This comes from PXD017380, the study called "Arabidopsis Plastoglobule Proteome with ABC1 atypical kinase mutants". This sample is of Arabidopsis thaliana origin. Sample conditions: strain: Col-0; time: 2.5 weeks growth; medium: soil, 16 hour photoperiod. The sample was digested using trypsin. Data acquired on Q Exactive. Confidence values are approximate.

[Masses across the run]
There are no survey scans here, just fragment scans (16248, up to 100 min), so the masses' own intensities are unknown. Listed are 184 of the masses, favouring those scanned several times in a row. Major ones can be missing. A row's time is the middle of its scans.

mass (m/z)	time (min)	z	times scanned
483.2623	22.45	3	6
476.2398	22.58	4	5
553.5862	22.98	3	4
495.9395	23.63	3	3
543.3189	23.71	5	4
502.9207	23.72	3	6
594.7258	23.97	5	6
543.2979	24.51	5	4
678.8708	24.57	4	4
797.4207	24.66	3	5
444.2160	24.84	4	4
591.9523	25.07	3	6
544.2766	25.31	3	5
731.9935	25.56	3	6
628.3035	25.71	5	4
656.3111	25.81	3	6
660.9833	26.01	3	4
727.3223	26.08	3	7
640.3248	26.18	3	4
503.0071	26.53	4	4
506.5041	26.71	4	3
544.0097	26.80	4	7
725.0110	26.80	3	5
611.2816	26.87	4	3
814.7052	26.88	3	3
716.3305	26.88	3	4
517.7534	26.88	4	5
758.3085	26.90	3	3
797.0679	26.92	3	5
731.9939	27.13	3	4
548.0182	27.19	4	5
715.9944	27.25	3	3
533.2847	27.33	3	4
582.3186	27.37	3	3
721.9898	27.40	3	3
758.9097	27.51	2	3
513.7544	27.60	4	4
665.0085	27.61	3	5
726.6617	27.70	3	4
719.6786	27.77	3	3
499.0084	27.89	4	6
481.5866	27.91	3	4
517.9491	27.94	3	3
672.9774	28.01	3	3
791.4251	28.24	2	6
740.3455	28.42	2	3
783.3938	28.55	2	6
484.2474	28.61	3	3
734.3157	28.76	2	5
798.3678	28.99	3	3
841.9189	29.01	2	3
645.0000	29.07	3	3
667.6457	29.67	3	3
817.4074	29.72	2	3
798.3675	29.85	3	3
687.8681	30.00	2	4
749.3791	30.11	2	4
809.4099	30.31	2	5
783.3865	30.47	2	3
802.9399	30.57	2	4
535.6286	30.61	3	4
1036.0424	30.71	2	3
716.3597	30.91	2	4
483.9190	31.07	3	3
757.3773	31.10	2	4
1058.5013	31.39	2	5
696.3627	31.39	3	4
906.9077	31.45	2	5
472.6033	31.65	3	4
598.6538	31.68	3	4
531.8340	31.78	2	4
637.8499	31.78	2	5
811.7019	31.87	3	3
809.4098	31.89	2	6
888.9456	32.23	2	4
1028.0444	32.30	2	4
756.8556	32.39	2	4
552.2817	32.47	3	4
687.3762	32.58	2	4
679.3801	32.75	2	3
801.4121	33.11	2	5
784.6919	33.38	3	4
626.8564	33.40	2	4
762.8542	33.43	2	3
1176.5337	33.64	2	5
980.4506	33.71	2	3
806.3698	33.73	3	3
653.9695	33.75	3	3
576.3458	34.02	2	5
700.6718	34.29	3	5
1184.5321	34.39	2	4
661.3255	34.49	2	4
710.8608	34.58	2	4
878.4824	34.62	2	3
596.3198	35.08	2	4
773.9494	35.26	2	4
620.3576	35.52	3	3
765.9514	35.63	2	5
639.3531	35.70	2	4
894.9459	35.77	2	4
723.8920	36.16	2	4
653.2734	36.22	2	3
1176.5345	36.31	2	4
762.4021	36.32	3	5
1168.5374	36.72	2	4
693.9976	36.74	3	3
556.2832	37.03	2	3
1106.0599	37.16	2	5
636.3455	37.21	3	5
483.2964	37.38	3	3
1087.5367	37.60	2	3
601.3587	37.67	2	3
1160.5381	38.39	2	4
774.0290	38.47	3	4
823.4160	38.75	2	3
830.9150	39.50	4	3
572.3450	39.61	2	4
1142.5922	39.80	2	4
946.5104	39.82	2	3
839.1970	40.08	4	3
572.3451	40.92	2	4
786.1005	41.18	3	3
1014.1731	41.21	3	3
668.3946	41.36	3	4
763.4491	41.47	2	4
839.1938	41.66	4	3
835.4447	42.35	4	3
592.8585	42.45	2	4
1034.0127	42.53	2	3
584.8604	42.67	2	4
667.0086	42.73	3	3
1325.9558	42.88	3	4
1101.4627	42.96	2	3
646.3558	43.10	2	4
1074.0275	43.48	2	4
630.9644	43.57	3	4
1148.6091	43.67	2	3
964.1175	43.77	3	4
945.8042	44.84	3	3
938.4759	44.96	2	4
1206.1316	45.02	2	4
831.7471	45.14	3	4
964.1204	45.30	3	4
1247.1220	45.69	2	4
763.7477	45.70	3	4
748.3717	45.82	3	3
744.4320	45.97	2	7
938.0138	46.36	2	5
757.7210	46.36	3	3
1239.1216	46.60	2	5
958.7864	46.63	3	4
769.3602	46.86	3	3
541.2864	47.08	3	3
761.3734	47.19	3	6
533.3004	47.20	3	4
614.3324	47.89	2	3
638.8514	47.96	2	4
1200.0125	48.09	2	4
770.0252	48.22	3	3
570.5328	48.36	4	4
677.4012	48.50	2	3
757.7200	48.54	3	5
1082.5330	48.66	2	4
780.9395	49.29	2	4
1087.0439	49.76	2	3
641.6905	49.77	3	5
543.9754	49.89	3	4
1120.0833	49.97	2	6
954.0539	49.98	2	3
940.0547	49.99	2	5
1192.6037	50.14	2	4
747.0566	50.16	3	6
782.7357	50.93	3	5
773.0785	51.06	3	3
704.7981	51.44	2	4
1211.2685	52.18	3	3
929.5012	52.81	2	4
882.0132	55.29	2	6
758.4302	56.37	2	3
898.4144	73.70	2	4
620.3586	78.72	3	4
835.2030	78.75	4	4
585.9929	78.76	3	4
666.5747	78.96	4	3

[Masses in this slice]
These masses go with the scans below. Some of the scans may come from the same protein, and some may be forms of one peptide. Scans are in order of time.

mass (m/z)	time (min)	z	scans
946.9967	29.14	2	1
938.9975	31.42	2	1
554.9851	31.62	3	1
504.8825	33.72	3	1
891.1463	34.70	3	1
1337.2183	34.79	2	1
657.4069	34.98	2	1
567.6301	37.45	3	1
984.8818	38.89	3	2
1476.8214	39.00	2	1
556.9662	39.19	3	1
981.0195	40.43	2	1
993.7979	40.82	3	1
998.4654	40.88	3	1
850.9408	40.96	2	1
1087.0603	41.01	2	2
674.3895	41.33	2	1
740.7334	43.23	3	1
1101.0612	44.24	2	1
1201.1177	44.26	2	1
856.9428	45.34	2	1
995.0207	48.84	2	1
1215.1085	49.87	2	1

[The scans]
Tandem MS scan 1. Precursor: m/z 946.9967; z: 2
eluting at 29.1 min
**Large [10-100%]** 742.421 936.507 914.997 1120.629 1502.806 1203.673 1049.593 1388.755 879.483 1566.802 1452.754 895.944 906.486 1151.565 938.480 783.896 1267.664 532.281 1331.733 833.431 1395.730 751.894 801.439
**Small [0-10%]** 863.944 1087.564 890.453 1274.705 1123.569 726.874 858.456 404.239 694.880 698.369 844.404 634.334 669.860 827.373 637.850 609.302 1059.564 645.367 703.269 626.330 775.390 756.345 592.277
Peak annotations: y6 532.28 | y7 645.37 | y8 742.42 | y9 879.48 | y10 936.51 | y11 1049.59 | y12 1120.63 | y13 1267.66 | y13^2+ 634.33 | y14^2+ 669.86 | y15 1395.73 | y15^2+ 698.37 | y16 1452.75 | y16^2+ 726.87 | y17 1566.80 | y17^2+ 783.90 | y18^2+ 833.43 | y19^2+ 890.45 | b7 626.33 | b9 844.40 | b12 1151.57 | y13-64 1203.67 | y14-64 1274.71 | y15-64 1331.73 | y16-64 1388.76 | y16-64^2+ 694.88 | y17-64^2+ 751.89 | y17-17^2+ 775.39 | y18-64^2+ 801.44 | y19-64^2+ 858.46 | b7-17 609.30 | b8-17 756.35 | b9-17 827.37 | b12-64 1087.56 | a12 1123.57 | precursor-64^2+ 915.00 | precursor-17^2+ 938.48
Best candidate: INVNGGAM(+15.99)AIGHPLGATGAR - firm, 99%

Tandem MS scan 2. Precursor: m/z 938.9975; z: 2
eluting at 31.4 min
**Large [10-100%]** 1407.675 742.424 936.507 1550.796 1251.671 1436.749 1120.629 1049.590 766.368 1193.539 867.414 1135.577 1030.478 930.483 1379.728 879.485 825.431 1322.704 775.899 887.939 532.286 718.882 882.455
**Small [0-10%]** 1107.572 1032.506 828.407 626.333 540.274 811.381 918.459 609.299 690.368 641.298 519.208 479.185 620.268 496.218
Against scan 1, this peptide measures about 16.00 Da lighter. Shared peaks include scan 1's b7, y6, y8, y9, y10, y11 and y12. Shifted by that mass, divided by the ion's charge: that scan's b9 to 828.41, b12 to 1135.58, y13 to 1251.67, y15 to 1379.73, y15^2+ to 690.37.
Peak annotations: y6 532.29 | y8 742.42 | y9 879.49 | y10 936.51 | y11 1049.59 | y12 1120.63 | y13 1251.67 | y14 1322.70 | y15 1379.73 | y15^2+ 690.37 | y16 1436.75 | y16^2+ 718.88 | y17 1550.80 | y17^2+ 775.90 | y18^2+ 825.43 | y19^2+ 882.46 | b7 626.33 | b9 828.41 | b12 1135.58 | b7-17 609.30 | b9-17 811.38 | a12 1107.57 | precursor-17^2+ 930.48
Best candidate: INVNGGAMAIGHPLGATGAR - firm, 99%

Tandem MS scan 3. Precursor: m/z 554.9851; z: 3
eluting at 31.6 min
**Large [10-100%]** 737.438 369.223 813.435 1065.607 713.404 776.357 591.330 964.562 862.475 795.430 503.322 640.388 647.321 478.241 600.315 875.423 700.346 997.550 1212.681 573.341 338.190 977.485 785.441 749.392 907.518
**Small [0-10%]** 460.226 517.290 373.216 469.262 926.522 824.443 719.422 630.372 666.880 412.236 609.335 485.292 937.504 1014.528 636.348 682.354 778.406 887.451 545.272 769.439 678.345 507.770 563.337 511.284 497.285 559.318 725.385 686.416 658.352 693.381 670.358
Peak annotations: y5 503.32 | y6 640.39 | y7 737.44 | y7^2+ 369.22 | y10 964.56 | y11 1065.61 | y12 1212.68 | y15^3+ 517.29 | b3 338.19 | b8 813.44 | b9 926.52 | y7-18 719.42 | b8-18 795.43 | b14-18^2+ 693.38 | a8 785.44 | internal-PHATAI 591.33
Best candidate: LHSLFTGGIPHATAIK - firm, 99%

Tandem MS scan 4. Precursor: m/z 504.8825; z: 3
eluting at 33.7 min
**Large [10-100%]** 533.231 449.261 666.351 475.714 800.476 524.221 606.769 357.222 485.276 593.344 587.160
Peak annotations: y5 666.35 | y8^2+ 533.23 | y9^2+ 606.77 | b5 587.16 | y4-18 485.28 | y8-18^2+ 524.22
Best candidate: ANDFDLM(+15.99)YEQVK plus an aluminium ion in place of three protons (+23.958 Da), site not determined - tentative, 40%

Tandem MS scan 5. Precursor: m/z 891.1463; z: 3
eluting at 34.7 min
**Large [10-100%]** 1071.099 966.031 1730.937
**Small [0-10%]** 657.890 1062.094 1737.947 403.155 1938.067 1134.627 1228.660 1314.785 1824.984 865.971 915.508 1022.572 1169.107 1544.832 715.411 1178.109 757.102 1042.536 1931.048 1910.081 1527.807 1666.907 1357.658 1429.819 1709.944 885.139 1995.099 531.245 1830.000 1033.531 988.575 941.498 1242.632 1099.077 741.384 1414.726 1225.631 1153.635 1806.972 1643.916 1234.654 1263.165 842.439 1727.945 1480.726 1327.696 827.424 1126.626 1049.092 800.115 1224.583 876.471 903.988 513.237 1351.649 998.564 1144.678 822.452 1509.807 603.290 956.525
Peak annotations: y10 988.58 | y11 1144.68 | y13 1314.79 | y13^2+ 657.89 | y14 1429.82 | y14^2+ 715.41 | y15 1544.83 | y16 1643.92 | y16^2+ 822.45 | y17 1730.94 | y17^2+ 865.97 | y18 1830.00 | y18^2+ 915.51 | y19 1931.05 | y19^2+ 966.03 | y20^2+ 1022.57 | y21^2+ 1071.10 | y23^3+ 800.12 | b4 403.16 | b5 531.25 | b7 741.38 | b8 842.44 | b9 941.50 | b12 1242.63 | b13 1357.66 | b20^2+ 1042.54 | b21^2+ 1099.08 | b23^2+ 1178.11 | b24^2+ 1234.65 | b25^2+ 1263.17 | y15-17 1527.81 | y21-18^2+ 1062.09 | y22-17^2+ 1126.63 | b5-18 513.24 | b20-18^2+ 1033.53 | b23-18^2+ 1169.11 | precursor-18^3+ 885.14
Best candidate: TGDEKPITVSVDDGIRPTTTLASLGK - firm, 99%

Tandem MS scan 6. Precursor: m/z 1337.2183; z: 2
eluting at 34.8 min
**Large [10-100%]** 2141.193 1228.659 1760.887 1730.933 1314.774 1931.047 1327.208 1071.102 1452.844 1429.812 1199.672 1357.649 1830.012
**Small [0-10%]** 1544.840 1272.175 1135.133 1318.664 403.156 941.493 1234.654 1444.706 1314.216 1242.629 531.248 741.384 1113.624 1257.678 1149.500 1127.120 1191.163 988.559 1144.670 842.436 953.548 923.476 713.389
Peak annotations: y10 988.56 | y11 1144.67 | y13 1314.77 | y14 1429.81 | y15 1544.84 | y17 1730.93 | y18 1830.01 | y19 1931.05 | y21 2141.19 | y21^2+ 1071.10 | y22^2+ 1135.13 | y23^2+ 1199.67 | b5 531.25 | b7 741.38 | b8 842.44 | b9 941.49 | b12 1242.63 | b13 1357.65 | b24^2+ 1234.65 | y23-17^2+ 1191.16 | b9-18 923.48 | a7 713.39 | precursor-18^2+ 1327.21
Best candidate: TGDEKPITVSVDDGIRPTTTLASLGK picked at isotope +2 - good, 90%

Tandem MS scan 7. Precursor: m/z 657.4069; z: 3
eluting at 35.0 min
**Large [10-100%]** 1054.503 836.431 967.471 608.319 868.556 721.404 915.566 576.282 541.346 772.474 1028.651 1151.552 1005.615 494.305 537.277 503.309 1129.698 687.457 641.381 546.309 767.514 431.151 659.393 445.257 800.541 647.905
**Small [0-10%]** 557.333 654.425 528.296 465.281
Peak annotations: none made
Best candidate: none found
Several fragments fit a peptide of similar m/z: YPSMDLAYAAGR (2+, m/z 657.82): y5 537.28 | y6 608.32 | y7 721.40 | y8 836.43 | y9 967.47 | y10 1054.50 | y11 1151.55

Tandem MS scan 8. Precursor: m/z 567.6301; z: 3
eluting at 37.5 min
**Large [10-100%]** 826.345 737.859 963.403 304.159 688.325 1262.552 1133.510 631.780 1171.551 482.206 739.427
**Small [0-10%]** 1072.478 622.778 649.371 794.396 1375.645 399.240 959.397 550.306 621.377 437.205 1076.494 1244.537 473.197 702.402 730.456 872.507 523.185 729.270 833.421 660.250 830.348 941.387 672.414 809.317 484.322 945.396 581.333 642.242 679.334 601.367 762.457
Peak annotations: y6 826.35 | y7 963.40 | y7^2+ 482.21 | y8 1076.49 | y9 1133.51 | y10 1262.55 | y10^2+ 631.78 | y11 1375.65 | y11^2+ 688.33 | y12^2+ 737.86 | y13^2+ 794.40 | y6-17 809.32 | y7-18 945.40 | y7-18^2+ 473.20 | y10-18 1244.54 | y10-18^2+ 622.78 | internal-P(+15.99)M(+15.99)FD 523.19
Best candidate: ILVIEGLHP(+15.99)M(+15.99)FDER - fair, 70%

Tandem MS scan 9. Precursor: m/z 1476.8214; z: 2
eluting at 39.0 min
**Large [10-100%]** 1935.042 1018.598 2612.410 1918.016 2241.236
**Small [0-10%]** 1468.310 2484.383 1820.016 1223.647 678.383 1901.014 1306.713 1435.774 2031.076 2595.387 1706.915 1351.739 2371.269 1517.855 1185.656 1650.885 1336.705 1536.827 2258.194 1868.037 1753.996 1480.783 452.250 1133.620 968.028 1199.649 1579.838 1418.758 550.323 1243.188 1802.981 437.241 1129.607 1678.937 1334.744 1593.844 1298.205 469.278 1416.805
Peak annotations: y4 469.28 | y9 1018.60 | y10 1133.62 | y13 1416.81 | y14 1517.86 | y16 1754.00 | y17 1868.04 | y18 2031.08 | y20 2241.24 | y24^2+ 1334.74 | b11 1199.65 | b12 1336.71 | b13 1435.77 | b14 1536.83 | b15 1593.84 | b16 1706.92 | b17 1820.02 | b18 1935.04 | b18^2+ 968.03 | b21 2258.19 | b21^2+ 1129.61 | b22 2371.27 | b23 2484.38 | b24 2612.41 | b24^2+ 1306.71 | y4-17 452.25 | b13-17 1418.76 | b17-17 1802.98 | b18-17 1918.02 | b24-17 2595.39 | b24-17^2+ 1298.21 | a16 1678.94 | precursor-17^2+ 1468.31 | internal-PPEL 437.24 | internal-PPELI 550.32 | internal-PPELIQ 678.38
Best candidate: NGIAVEKPIYNHVTGLLDPPELIQPPK - firm, 99%

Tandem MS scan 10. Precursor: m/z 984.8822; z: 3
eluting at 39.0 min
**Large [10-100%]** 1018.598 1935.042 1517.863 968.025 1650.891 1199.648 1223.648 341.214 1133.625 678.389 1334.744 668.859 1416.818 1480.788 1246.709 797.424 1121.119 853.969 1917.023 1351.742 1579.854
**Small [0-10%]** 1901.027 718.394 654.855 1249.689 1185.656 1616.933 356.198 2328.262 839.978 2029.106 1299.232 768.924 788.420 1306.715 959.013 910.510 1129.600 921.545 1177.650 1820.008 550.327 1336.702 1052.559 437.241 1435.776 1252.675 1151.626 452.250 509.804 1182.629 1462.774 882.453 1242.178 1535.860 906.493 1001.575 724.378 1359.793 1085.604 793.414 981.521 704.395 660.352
Same neutral mass as scan 9, in a different charge state and at about the same time. The peaks in common include that scan's b18^2+, b21^2+, b24^2+, y9, y10, y13, y14 and y24^2+.
Peak annotations: y8 921.55 | y9 1018.60 | y9^2+ 509.80 | y10 1133.63 | y11 1246.71 | y12 1359.79 | y13 1416.82 | y14 1517.86 | y15 1616.93 | y20^2+ 1121.12 | y22^2+ 1249.69 | y23^2+ 1299.23 | y24^2+ 1334.74 | b4 356.20 | b10 1085.60 | b11 1199.65 | b12 1336.70 | b12^2+ 668.86 | b13 1435.78 | b13^2+ 718.39 | b15^2+ 797.42 | b16^2+ 853.97 | b17 1820.01 | b17^2+ 910.51 | b18 1935.04 | b18^2+ 968.03 | b21^2+ 1129.60 | b24^2+ 1306.72 | y4-17 452.25 | y9-17 1001.58 | b11-17 1182.63 | b15-18^2+ 788.42 | b18-18 1917.02 | b18-18^2+ 959.01 | internal-PPEL 437.24 | internal-PPELI 550.33 | internal-PPELIQ 678.39 | internal-PIYNHV 724.38
Best candidate: NGIAVEKPIYNHVTGLLDPPELIQPPK - firm, 99%

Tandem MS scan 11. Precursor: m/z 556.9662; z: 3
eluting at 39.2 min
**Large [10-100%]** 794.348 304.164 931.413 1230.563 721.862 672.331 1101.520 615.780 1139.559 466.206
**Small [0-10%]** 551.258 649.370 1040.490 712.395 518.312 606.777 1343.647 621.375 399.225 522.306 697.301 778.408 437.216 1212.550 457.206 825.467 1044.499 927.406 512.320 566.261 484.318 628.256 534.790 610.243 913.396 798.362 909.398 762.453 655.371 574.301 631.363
Peak annotations: y2 304.16 | y4 566.26 | y5 697.30 | y6 794.35 | y7 931.41 | y7^2+ 466.21 | y8 1044.50 | y9 1101.52 | y9^2+ 551.26 | y10 1230.56 | y10^2+ 615.78 | y11 1343.65 | y11^2+ 672.33 | y12^2+ 721.86 | y13^2+ 778.41 | y7-18 913.40 | y7-18^2+ 457.21 | y10-18 1212.55 | y10-18^2+ 606.78 | internal-VIEG 399.23 | internal-EGLH 437.22
Best candidate: ILVIEGLHPMFDER - firm, 99%

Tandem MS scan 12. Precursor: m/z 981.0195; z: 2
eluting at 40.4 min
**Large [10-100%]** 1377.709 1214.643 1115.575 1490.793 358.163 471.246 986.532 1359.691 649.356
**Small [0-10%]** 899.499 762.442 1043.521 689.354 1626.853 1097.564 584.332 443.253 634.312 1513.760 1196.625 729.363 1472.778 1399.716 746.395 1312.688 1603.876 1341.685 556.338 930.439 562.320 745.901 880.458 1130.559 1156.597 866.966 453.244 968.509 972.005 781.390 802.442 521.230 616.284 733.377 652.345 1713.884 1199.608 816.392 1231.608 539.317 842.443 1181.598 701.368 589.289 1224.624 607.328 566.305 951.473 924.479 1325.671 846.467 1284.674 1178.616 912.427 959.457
Peak annotations: y5 562.32 | y6 649.36 | y7 762.44 | y8 899.50 | y9 986.53 | y10 1115.58 | y11 1214.64 | y12 1377.71 | y12^2+ 689.35 | y13 1490.79 | y13^2+ 745.90 | y14 1603.88 | y14^2+ 802.44 | y15^2+ 866.97 | y16^2+ 924.48 | b3 358.16 | b4 471.25 | b5 584.33 | b7 846.47 | b10 1199.61 | b11 1312.69 | b12 1399.72 | b13 1513.76 | b14 1626.85 | b15 1713.88 | y10-18 1097.56 | y11-18 1196.63 | y12-18 1359.69 | y13-18 1472.78 | b10-18 1181.60 | a4 443.25 | a5 556.34
Best candidate: LDELIYVESHLSNLSTK - firm, 99%

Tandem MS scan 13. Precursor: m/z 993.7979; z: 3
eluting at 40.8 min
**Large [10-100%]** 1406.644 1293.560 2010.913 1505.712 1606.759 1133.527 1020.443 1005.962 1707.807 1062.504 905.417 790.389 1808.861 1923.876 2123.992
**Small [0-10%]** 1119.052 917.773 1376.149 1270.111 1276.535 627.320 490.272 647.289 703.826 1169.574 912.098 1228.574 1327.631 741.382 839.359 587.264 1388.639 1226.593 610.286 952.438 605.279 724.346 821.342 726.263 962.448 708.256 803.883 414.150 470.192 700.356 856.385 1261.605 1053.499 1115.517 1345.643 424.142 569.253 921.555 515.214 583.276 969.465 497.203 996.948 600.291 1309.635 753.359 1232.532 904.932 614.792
Peak annotations: y5 627.32 | y6 790.39 | y7 905.42 | y8 1020.44 | y9 1133.53 | y10 1293.56 | y10^2+ 647.29 | y11 1406.64 | y11^2+ 703.83 | y12 1505.71 | y12^2+ 753.36 | y13 1606.76 | y13^2+ 803.88 | y14 1707.81 | y15 1808.86 | y15^2+ 904.93 | y16 1923.88 | y16^2+ 962.45 | y17 2010.91 | y17^2+ 1005.96 | y18 2123.99 | y18^2+ 1062.50 | y19^2+ 1119.05 | y20^2+ 1169.57 | y21^2+ 1226.59 | y22^2+ 1270.11 | y23^2+ 1327.63 | y24^2+ 1376.15 | y24^3+ 917.77 | b9 856.39 | b10 969.47 | y9-18 1115.52 | y10-17 1276.54 | y11-18 1388.64 | y17-18^2+ 996.95 | y18-18^2+ 1053.50 | y22-17^2+ 1261.61 | b9-17 839.36 | b10-17 952.44 | internal-PDSNT 515.21
Best candidate: GGNPDSNTLISDTTTVIC(+57.02)LDDYHSLDR - firm, 99%

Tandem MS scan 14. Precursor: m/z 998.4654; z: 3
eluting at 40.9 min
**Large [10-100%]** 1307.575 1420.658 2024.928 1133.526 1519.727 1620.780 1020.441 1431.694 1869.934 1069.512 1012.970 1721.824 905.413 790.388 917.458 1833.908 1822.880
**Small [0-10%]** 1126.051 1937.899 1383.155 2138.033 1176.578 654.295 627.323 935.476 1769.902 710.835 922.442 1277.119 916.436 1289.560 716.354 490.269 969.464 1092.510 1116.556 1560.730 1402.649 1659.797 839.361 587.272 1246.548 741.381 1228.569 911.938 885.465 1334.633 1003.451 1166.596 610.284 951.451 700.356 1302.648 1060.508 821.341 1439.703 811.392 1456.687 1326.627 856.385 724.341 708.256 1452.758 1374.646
Compared with scan 13, this peptide measures about 14.00 Da heavier. Recurring here: scan 13's b9, b10, y5, y6, y7, y8 and y9. Shifted by that mass, divided by the ion's charge: that scan's y10 to 1307.58, y10^2+ to 654.30, y11 to 1420.66, y11^2+ to 710.84, y12 to 1519.73.
Peak annotations: y4 490.27 | y5 627.32 | y6 790.39 | y7 905.41 | y8 1020.44 | y9 1133.53 | y10 1307.58 | y10^2+ 654.30 | y11 1420.66 | y11^2+ 710.84 | y12 1519.73 | y13 1620.78 | y14 1721.82 | y15 1822.88 | y15^2+ 911.94 | y16 1937.90 | y17 2024.93 | y17^2+ 1012.97 | y18 2138.03 | y18^2+ 1069.51 | y19^2+ 1126.05 | y20^2+ 1176.58 | y22^2+ 1277.12 | y23^2+ 1334.63 | y24^2+ 1383.16 | y24^3+ 922.44 | b9 856.39 | b10 969.46 | y10-18 1289.56 | y11-18 1402.65 | y18-18^2+ 1060.51 | y24-17^2+ 1374.65 | b9-17 839.36 | b10-18 951.45
Best candidate: GGNPDSNTLISDTTTVIC(+71.04)LDDYHSLDR - good, 90%

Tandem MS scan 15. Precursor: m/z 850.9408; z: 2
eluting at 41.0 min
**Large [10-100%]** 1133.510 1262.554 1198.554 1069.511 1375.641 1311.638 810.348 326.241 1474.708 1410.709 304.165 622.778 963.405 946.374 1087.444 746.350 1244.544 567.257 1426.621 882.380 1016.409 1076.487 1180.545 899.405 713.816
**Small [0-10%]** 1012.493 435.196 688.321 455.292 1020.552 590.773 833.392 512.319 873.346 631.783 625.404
Compared with scan 11, the neutral mass is about 31.99 Da heavier. The peaks in common include that scan's y2. Shifted by that mass, divided by the ion's charge: scan 11's y7 to 963.41, y8 to 1076.49, y9 to 1133.51, y9^2+ to 567.26, y10 to 1262.55.
Peak annotations: y2 304.17 | y6 810.35 | y7 963.41 | y8 1076.49 | y9 1133.51 | y9^2+ 567.26 | y10 1262.55 | y10^2+ 631.78 | y11 1375.64 | y11^2+ 688.32 | y12 1474.71 | b3 326.24 | b6 625.40 | y6-64 746.35 | y7-64 899.41 | y7-17 946.37 | y8-64 1012.49 | y9-64 1069.51 | y10-64 1198.55 | y10-18 1244.54 | y10-18^2+ 622.78 | y11-64 1311.64 | y12-64 1410.71 | internal-LVIE 455.29
Best candidate: ILVIEGLH(+15.99)PM(+15.99)FDER - fair, 65%; or ILVIEGLH(+15.99)P(+15.99)MFDER - speculative, 5%
Same sequence; the site is what is uncertain.

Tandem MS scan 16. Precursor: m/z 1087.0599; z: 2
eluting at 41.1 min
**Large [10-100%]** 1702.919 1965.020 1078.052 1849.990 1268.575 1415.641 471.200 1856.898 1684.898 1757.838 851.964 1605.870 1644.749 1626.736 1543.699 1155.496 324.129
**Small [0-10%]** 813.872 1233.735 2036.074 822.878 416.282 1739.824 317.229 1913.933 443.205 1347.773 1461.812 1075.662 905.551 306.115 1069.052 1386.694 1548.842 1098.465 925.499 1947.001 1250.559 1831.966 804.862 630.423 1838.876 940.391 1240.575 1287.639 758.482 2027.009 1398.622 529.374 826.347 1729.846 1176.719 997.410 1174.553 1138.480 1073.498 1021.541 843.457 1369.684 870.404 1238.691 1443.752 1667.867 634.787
Peak annotations: y5 529.37 | y6 630.42 | y7 758.48 | y8 905.55 | y10 1075.66 | y11 1176.72 | y12 1233.74 | y13 1347.77 | y14 1461.81 | y15 1548.84 | y16 1605.87 | y17 1702.92 | y17^2+ 851.96 | y18 1849.99 | y18^2+ 925.50 | y19 1965.02 | y20 2036.07 | b3 324.13 | b4 471.20 | b8 826.35 | b9 940.39 | b10 997.41 | b11 1098.47 | b12 1155.50 | b13 1268.58 | b13^2+ 634.79 | b14 1415.64 | b15 1543.70 | b16 1644.75 | b16^2+ 822.88 | b17 1757.84 | b18 1856.90 | b19 1913.93 | b20 2027.01 | y17-18 1684.90 | y17-17^2+ 843.46 | y18-18 1831.97 | y19-18 1947.00 | b13-18 1250.56 | b14-17 1398.62 | b16-18 1626.74 | b16-18^2+ 813.87 | b17-18 1739.82 | b17-18^2+ 870.40 | b18-18 1838.88 | a4 443.21 | a13 1240.58 | a17 1729.85 | precursor-18^2+ 1078.05
Best candidate: HADFPGSNNGTGLFQTIVGLK - firm, 99%

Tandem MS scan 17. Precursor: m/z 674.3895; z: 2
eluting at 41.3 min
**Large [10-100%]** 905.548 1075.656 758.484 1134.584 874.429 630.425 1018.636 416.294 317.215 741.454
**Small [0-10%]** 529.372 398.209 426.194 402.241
Against scan 16, this peptide measures about 825.34 Da lighter. Shared peaks include that scan's y5, y6, y7, y8 and y10.
Peak annotations: y3 317.22 | y4 416.29 | y5 529.37 | y6 630.43 | y7 758.48 | y8 905.55 | y9 1018.64 | y10 1075.66 | y7-17 741.45 | b5-17 426.19
Best candidate: NGTGLFQTIVGLK - firm, 99%

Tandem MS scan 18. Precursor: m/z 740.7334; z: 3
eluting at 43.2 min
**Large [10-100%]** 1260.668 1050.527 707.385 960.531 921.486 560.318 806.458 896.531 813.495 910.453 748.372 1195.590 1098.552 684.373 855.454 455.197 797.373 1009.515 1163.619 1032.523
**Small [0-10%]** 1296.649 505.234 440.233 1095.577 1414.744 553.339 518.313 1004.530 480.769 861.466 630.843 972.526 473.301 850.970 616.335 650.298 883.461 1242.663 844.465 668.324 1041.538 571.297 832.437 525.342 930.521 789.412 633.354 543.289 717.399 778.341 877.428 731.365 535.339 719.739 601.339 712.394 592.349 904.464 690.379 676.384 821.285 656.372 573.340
Peak annotations: y5 560.32 | y6 707.39 | y7 806.46 | y8 921.49 | y9 1050.53 | y10 1163.62 | y11 1260.67 | y11^2+ 630.84 | y17^2+ 1004.53 | b5 553.34 | b7 813.50 | b8 960.53 | b8^2+ 480.77 | b12 1414.74 | y5-17 543.29 | y8-17 904.46 | y9-18 1032.52 | y11-18 1242.66 | y17-64^2+ 972.53 | b8-64 896.53 | a5 525.34
Best candidate: VLDKPFLM(+15.99)PIEDVFSIQGR - firm, 99%

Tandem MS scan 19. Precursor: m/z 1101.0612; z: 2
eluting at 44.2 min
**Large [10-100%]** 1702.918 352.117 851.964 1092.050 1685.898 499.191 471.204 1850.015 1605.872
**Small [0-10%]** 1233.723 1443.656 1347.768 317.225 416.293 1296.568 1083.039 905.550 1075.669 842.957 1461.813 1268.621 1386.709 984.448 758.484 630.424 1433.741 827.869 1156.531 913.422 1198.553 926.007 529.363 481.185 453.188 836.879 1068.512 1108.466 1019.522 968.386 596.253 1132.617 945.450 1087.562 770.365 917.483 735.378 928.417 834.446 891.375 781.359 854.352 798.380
Against scan 16, the neutral mass is about 28.00 Da heavier. Recurring here: scan 16's y10, y12, y13, y14, y16, y17, y17^2+ and y18. Moved by the same mass: scan 16's b4 to 499.19, b8 to 854.35, b9 to 968.39, b13 to 1296.57, b14 to 1443.66.
Peak annotations: y3 317.23 | y4 416.29 | y5 529.36 | y6 630.42 | y7 758.48 | y8 905.55 | y10 1075.67 | y12 1233.72 | y13 1347.77 | y14 1461.81 | y16 1605.87 | y17 1702.92 | y17^2+ 851.96 | y18 1850.02 | b4 499.19 | b5 596.25 | b8 854.35 | b9 968.39 | b13 1296.57 | b14 1443.66 | b16^2+ 836.88 | y17-17 1685.90 | y17-18^2+ 842.96 | b4-18 481.19 | b11-18 1108.47 | b16-18^2+ 827.87 | a4 471.20 | precursor-18^2+ 1092.05
Best candidate: (+27.99)-HADFPGSNNGTGLFQTIVGLK - good, 85%

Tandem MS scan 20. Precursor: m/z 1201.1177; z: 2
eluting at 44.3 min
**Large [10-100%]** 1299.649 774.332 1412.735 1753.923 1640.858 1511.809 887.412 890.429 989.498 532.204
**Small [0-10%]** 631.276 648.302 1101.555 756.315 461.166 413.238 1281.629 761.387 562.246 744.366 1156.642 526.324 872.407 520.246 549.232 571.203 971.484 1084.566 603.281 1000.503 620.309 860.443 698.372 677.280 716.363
Peak annotations: y5 562.25 | y6 677.28 | y7 774.33 | y8 887.41 | y9 1000.50 | y10 1101.56 | y12 1299.65 | y13 1412.74 | y14 1511.81 | y15 1640.86 | y16 1753.92 | b5 549.23 | b6 648.30 | b7 761.39 | b8 890.43 | b9 989.50 | y7-18 756.32 | y12-18 1281.63 | b4-17 461.17 | b5-17 532.20 | b6-17 631.28 | b7-17 744.37 | b8-18 872.41 | b9-18 971.48 | b10-18 1084.57 | a6 620.31 | internal-PTTLI 526.32 | internal-PDDNE 571.20
Best candidate: QYADAVIEVLPTTLIPDDNEGK - firm, 99%

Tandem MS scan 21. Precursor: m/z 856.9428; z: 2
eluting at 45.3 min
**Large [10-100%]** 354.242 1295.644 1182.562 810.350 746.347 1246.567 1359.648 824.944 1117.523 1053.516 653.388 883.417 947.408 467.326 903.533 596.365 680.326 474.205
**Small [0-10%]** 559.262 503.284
Peak annotations: y6 810.35 | y7 947.41 | y7^2+ 474.21 | y9 1117.52 | y9^2+ 559.26 | y10 1246.57 | y11 1359.65 | y11^2+ 680.33 | b3 354.24 | b4 467.33 | b5 596.37 | b6 653.39 | b8 903.53 | y6-64 746.35 | y7-64 883.42 | y9-64 1053.52 | y10-64 1182.56 | y11-64 1295.64 | precursor-64^2+ 824.94
Best candidate: (+27.99)-ILVIEGLHPM(+15.99)FDER - speculative, 35%

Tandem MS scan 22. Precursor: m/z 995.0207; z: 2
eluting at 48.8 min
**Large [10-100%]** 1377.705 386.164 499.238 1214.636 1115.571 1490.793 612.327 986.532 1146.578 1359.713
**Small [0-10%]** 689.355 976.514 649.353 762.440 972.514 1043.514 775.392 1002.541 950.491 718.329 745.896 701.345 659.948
Peak annotations: y6 649.35 | y7 762.44 | y9 986.53 | y10 1115.57 | y11 1214.64 | y12 1377.71 | y12^2+ 689.36 | y13 1490.79 | y13^2+ 745.90 | b4 499.24 | b5 612.33 | b6 775.39 | y12-18 1359.71
Best candidate: (+27.99)-LDELIYVESHLSNLSTK - tentative, 40%

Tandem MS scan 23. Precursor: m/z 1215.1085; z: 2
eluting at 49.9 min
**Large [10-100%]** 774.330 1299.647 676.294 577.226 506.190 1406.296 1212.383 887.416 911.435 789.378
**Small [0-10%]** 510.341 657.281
Peak annotations: y7 774.33 | y8 887.42 | y12 1299.65 | b4 506.19 | b5 577.23 | b6 676.29 | b7 789.38
Best candidate: (+27.99)-QYADAVIEVLPTTLIPDDNEGK - tentative, 40%

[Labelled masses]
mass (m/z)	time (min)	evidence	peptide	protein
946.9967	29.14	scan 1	INVNGGAM(+15.99)AIGHPLGATGAR	PED1
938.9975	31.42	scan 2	INVNGGAMAIGHPLGATGAR	PED1
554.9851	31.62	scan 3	LHSLFTGGIPHATAIK	SSL10
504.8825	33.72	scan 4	ANDFDLM(+15.99)YEQVK with an aluminium ion in place of three protons (+23.958 Da) (unlocalised) (only a guess)	At1g32060, if the peptide is right
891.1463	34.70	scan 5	TGDEKPITVSVDDGIRPTTTLASLGK	PED1
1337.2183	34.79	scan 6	TGDEKPITVSVDDGIRPTTTLASLGK picked at isotope +2	PED1
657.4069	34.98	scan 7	not assigned	-
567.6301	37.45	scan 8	ILVIEGLHP(+15.99)M(+15.99)FDER (uncertain)	At1g32060, if the peptide is right
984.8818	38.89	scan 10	NGIAVEKPIYNHVTGLLDPPELIQPPK	At1g32060
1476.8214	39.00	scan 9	NGIAVEKPIYNHVTGLLDPPELIQPPK	At1g32060
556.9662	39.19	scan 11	ILVIEGLHPMFDER	At1g32060
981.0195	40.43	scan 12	LDELIYVESHLSNLSTK	At1g32060
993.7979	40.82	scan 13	GGNPDSNTLISDTTTVIC(+57.02)LDDYHSLDR	At1g32060
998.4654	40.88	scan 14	GGNPDSNTLISDTTTVIC(+71.04)LDDYHSLDR	At1g32060
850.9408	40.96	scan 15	ILVIEGLH(+15.99)PM(+15.99)FDER (uncertain)	At1g32060, if the peptide is right
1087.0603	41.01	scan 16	HADFPGSNNGTGLFQTIVGLK	At1g32060
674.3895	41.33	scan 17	NGTGLFQTIVGLK	At1g32060
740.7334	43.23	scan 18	VLDKPFLM(+15.99)PIEDVFSIQGR	TUFA
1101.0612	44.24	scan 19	(+27.99)-HADFPGSNNGTGLFQTIVGLK	At1g32060
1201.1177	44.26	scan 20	QYADAVIEVLPTTLIPDDNEGK	At1g32060
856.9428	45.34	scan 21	(+27.99)-ILVIEGLHPM(+15.99)FDER (only a guess)	At1g32060, if the peptide is right
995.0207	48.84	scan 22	(+27.99)-LDELIYVESHLSNLSTK (only a guess)	At1g32060, if the peptide is right
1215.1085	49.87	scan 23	(+27.99)-QYADAVIEVLPTTLIPDDNEGK (only a guess)	At1g32060, if the peptide is right

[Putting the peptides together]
- Scans 1, 2, 5 and 6: 2 peptides of 3-ketoacyl-CoA thiolase 2, peroxisomal (PED1, Q56WD9). These scans cover residues 250-275 and 382-401 of its 462 residues.
- Scans 9, 10, 11, 12, 13, 14, 16, 17, 19 and 20: 7 peptides of Phosphoribulokinase, chloroplastic (At1g32060, P25697). These scans cover residues 83-109, 139-179, 236-257, 326-342 and 354-374 of its 395 residues. Scans 4, 8, 15, 21, 22 and 23 may belong here too.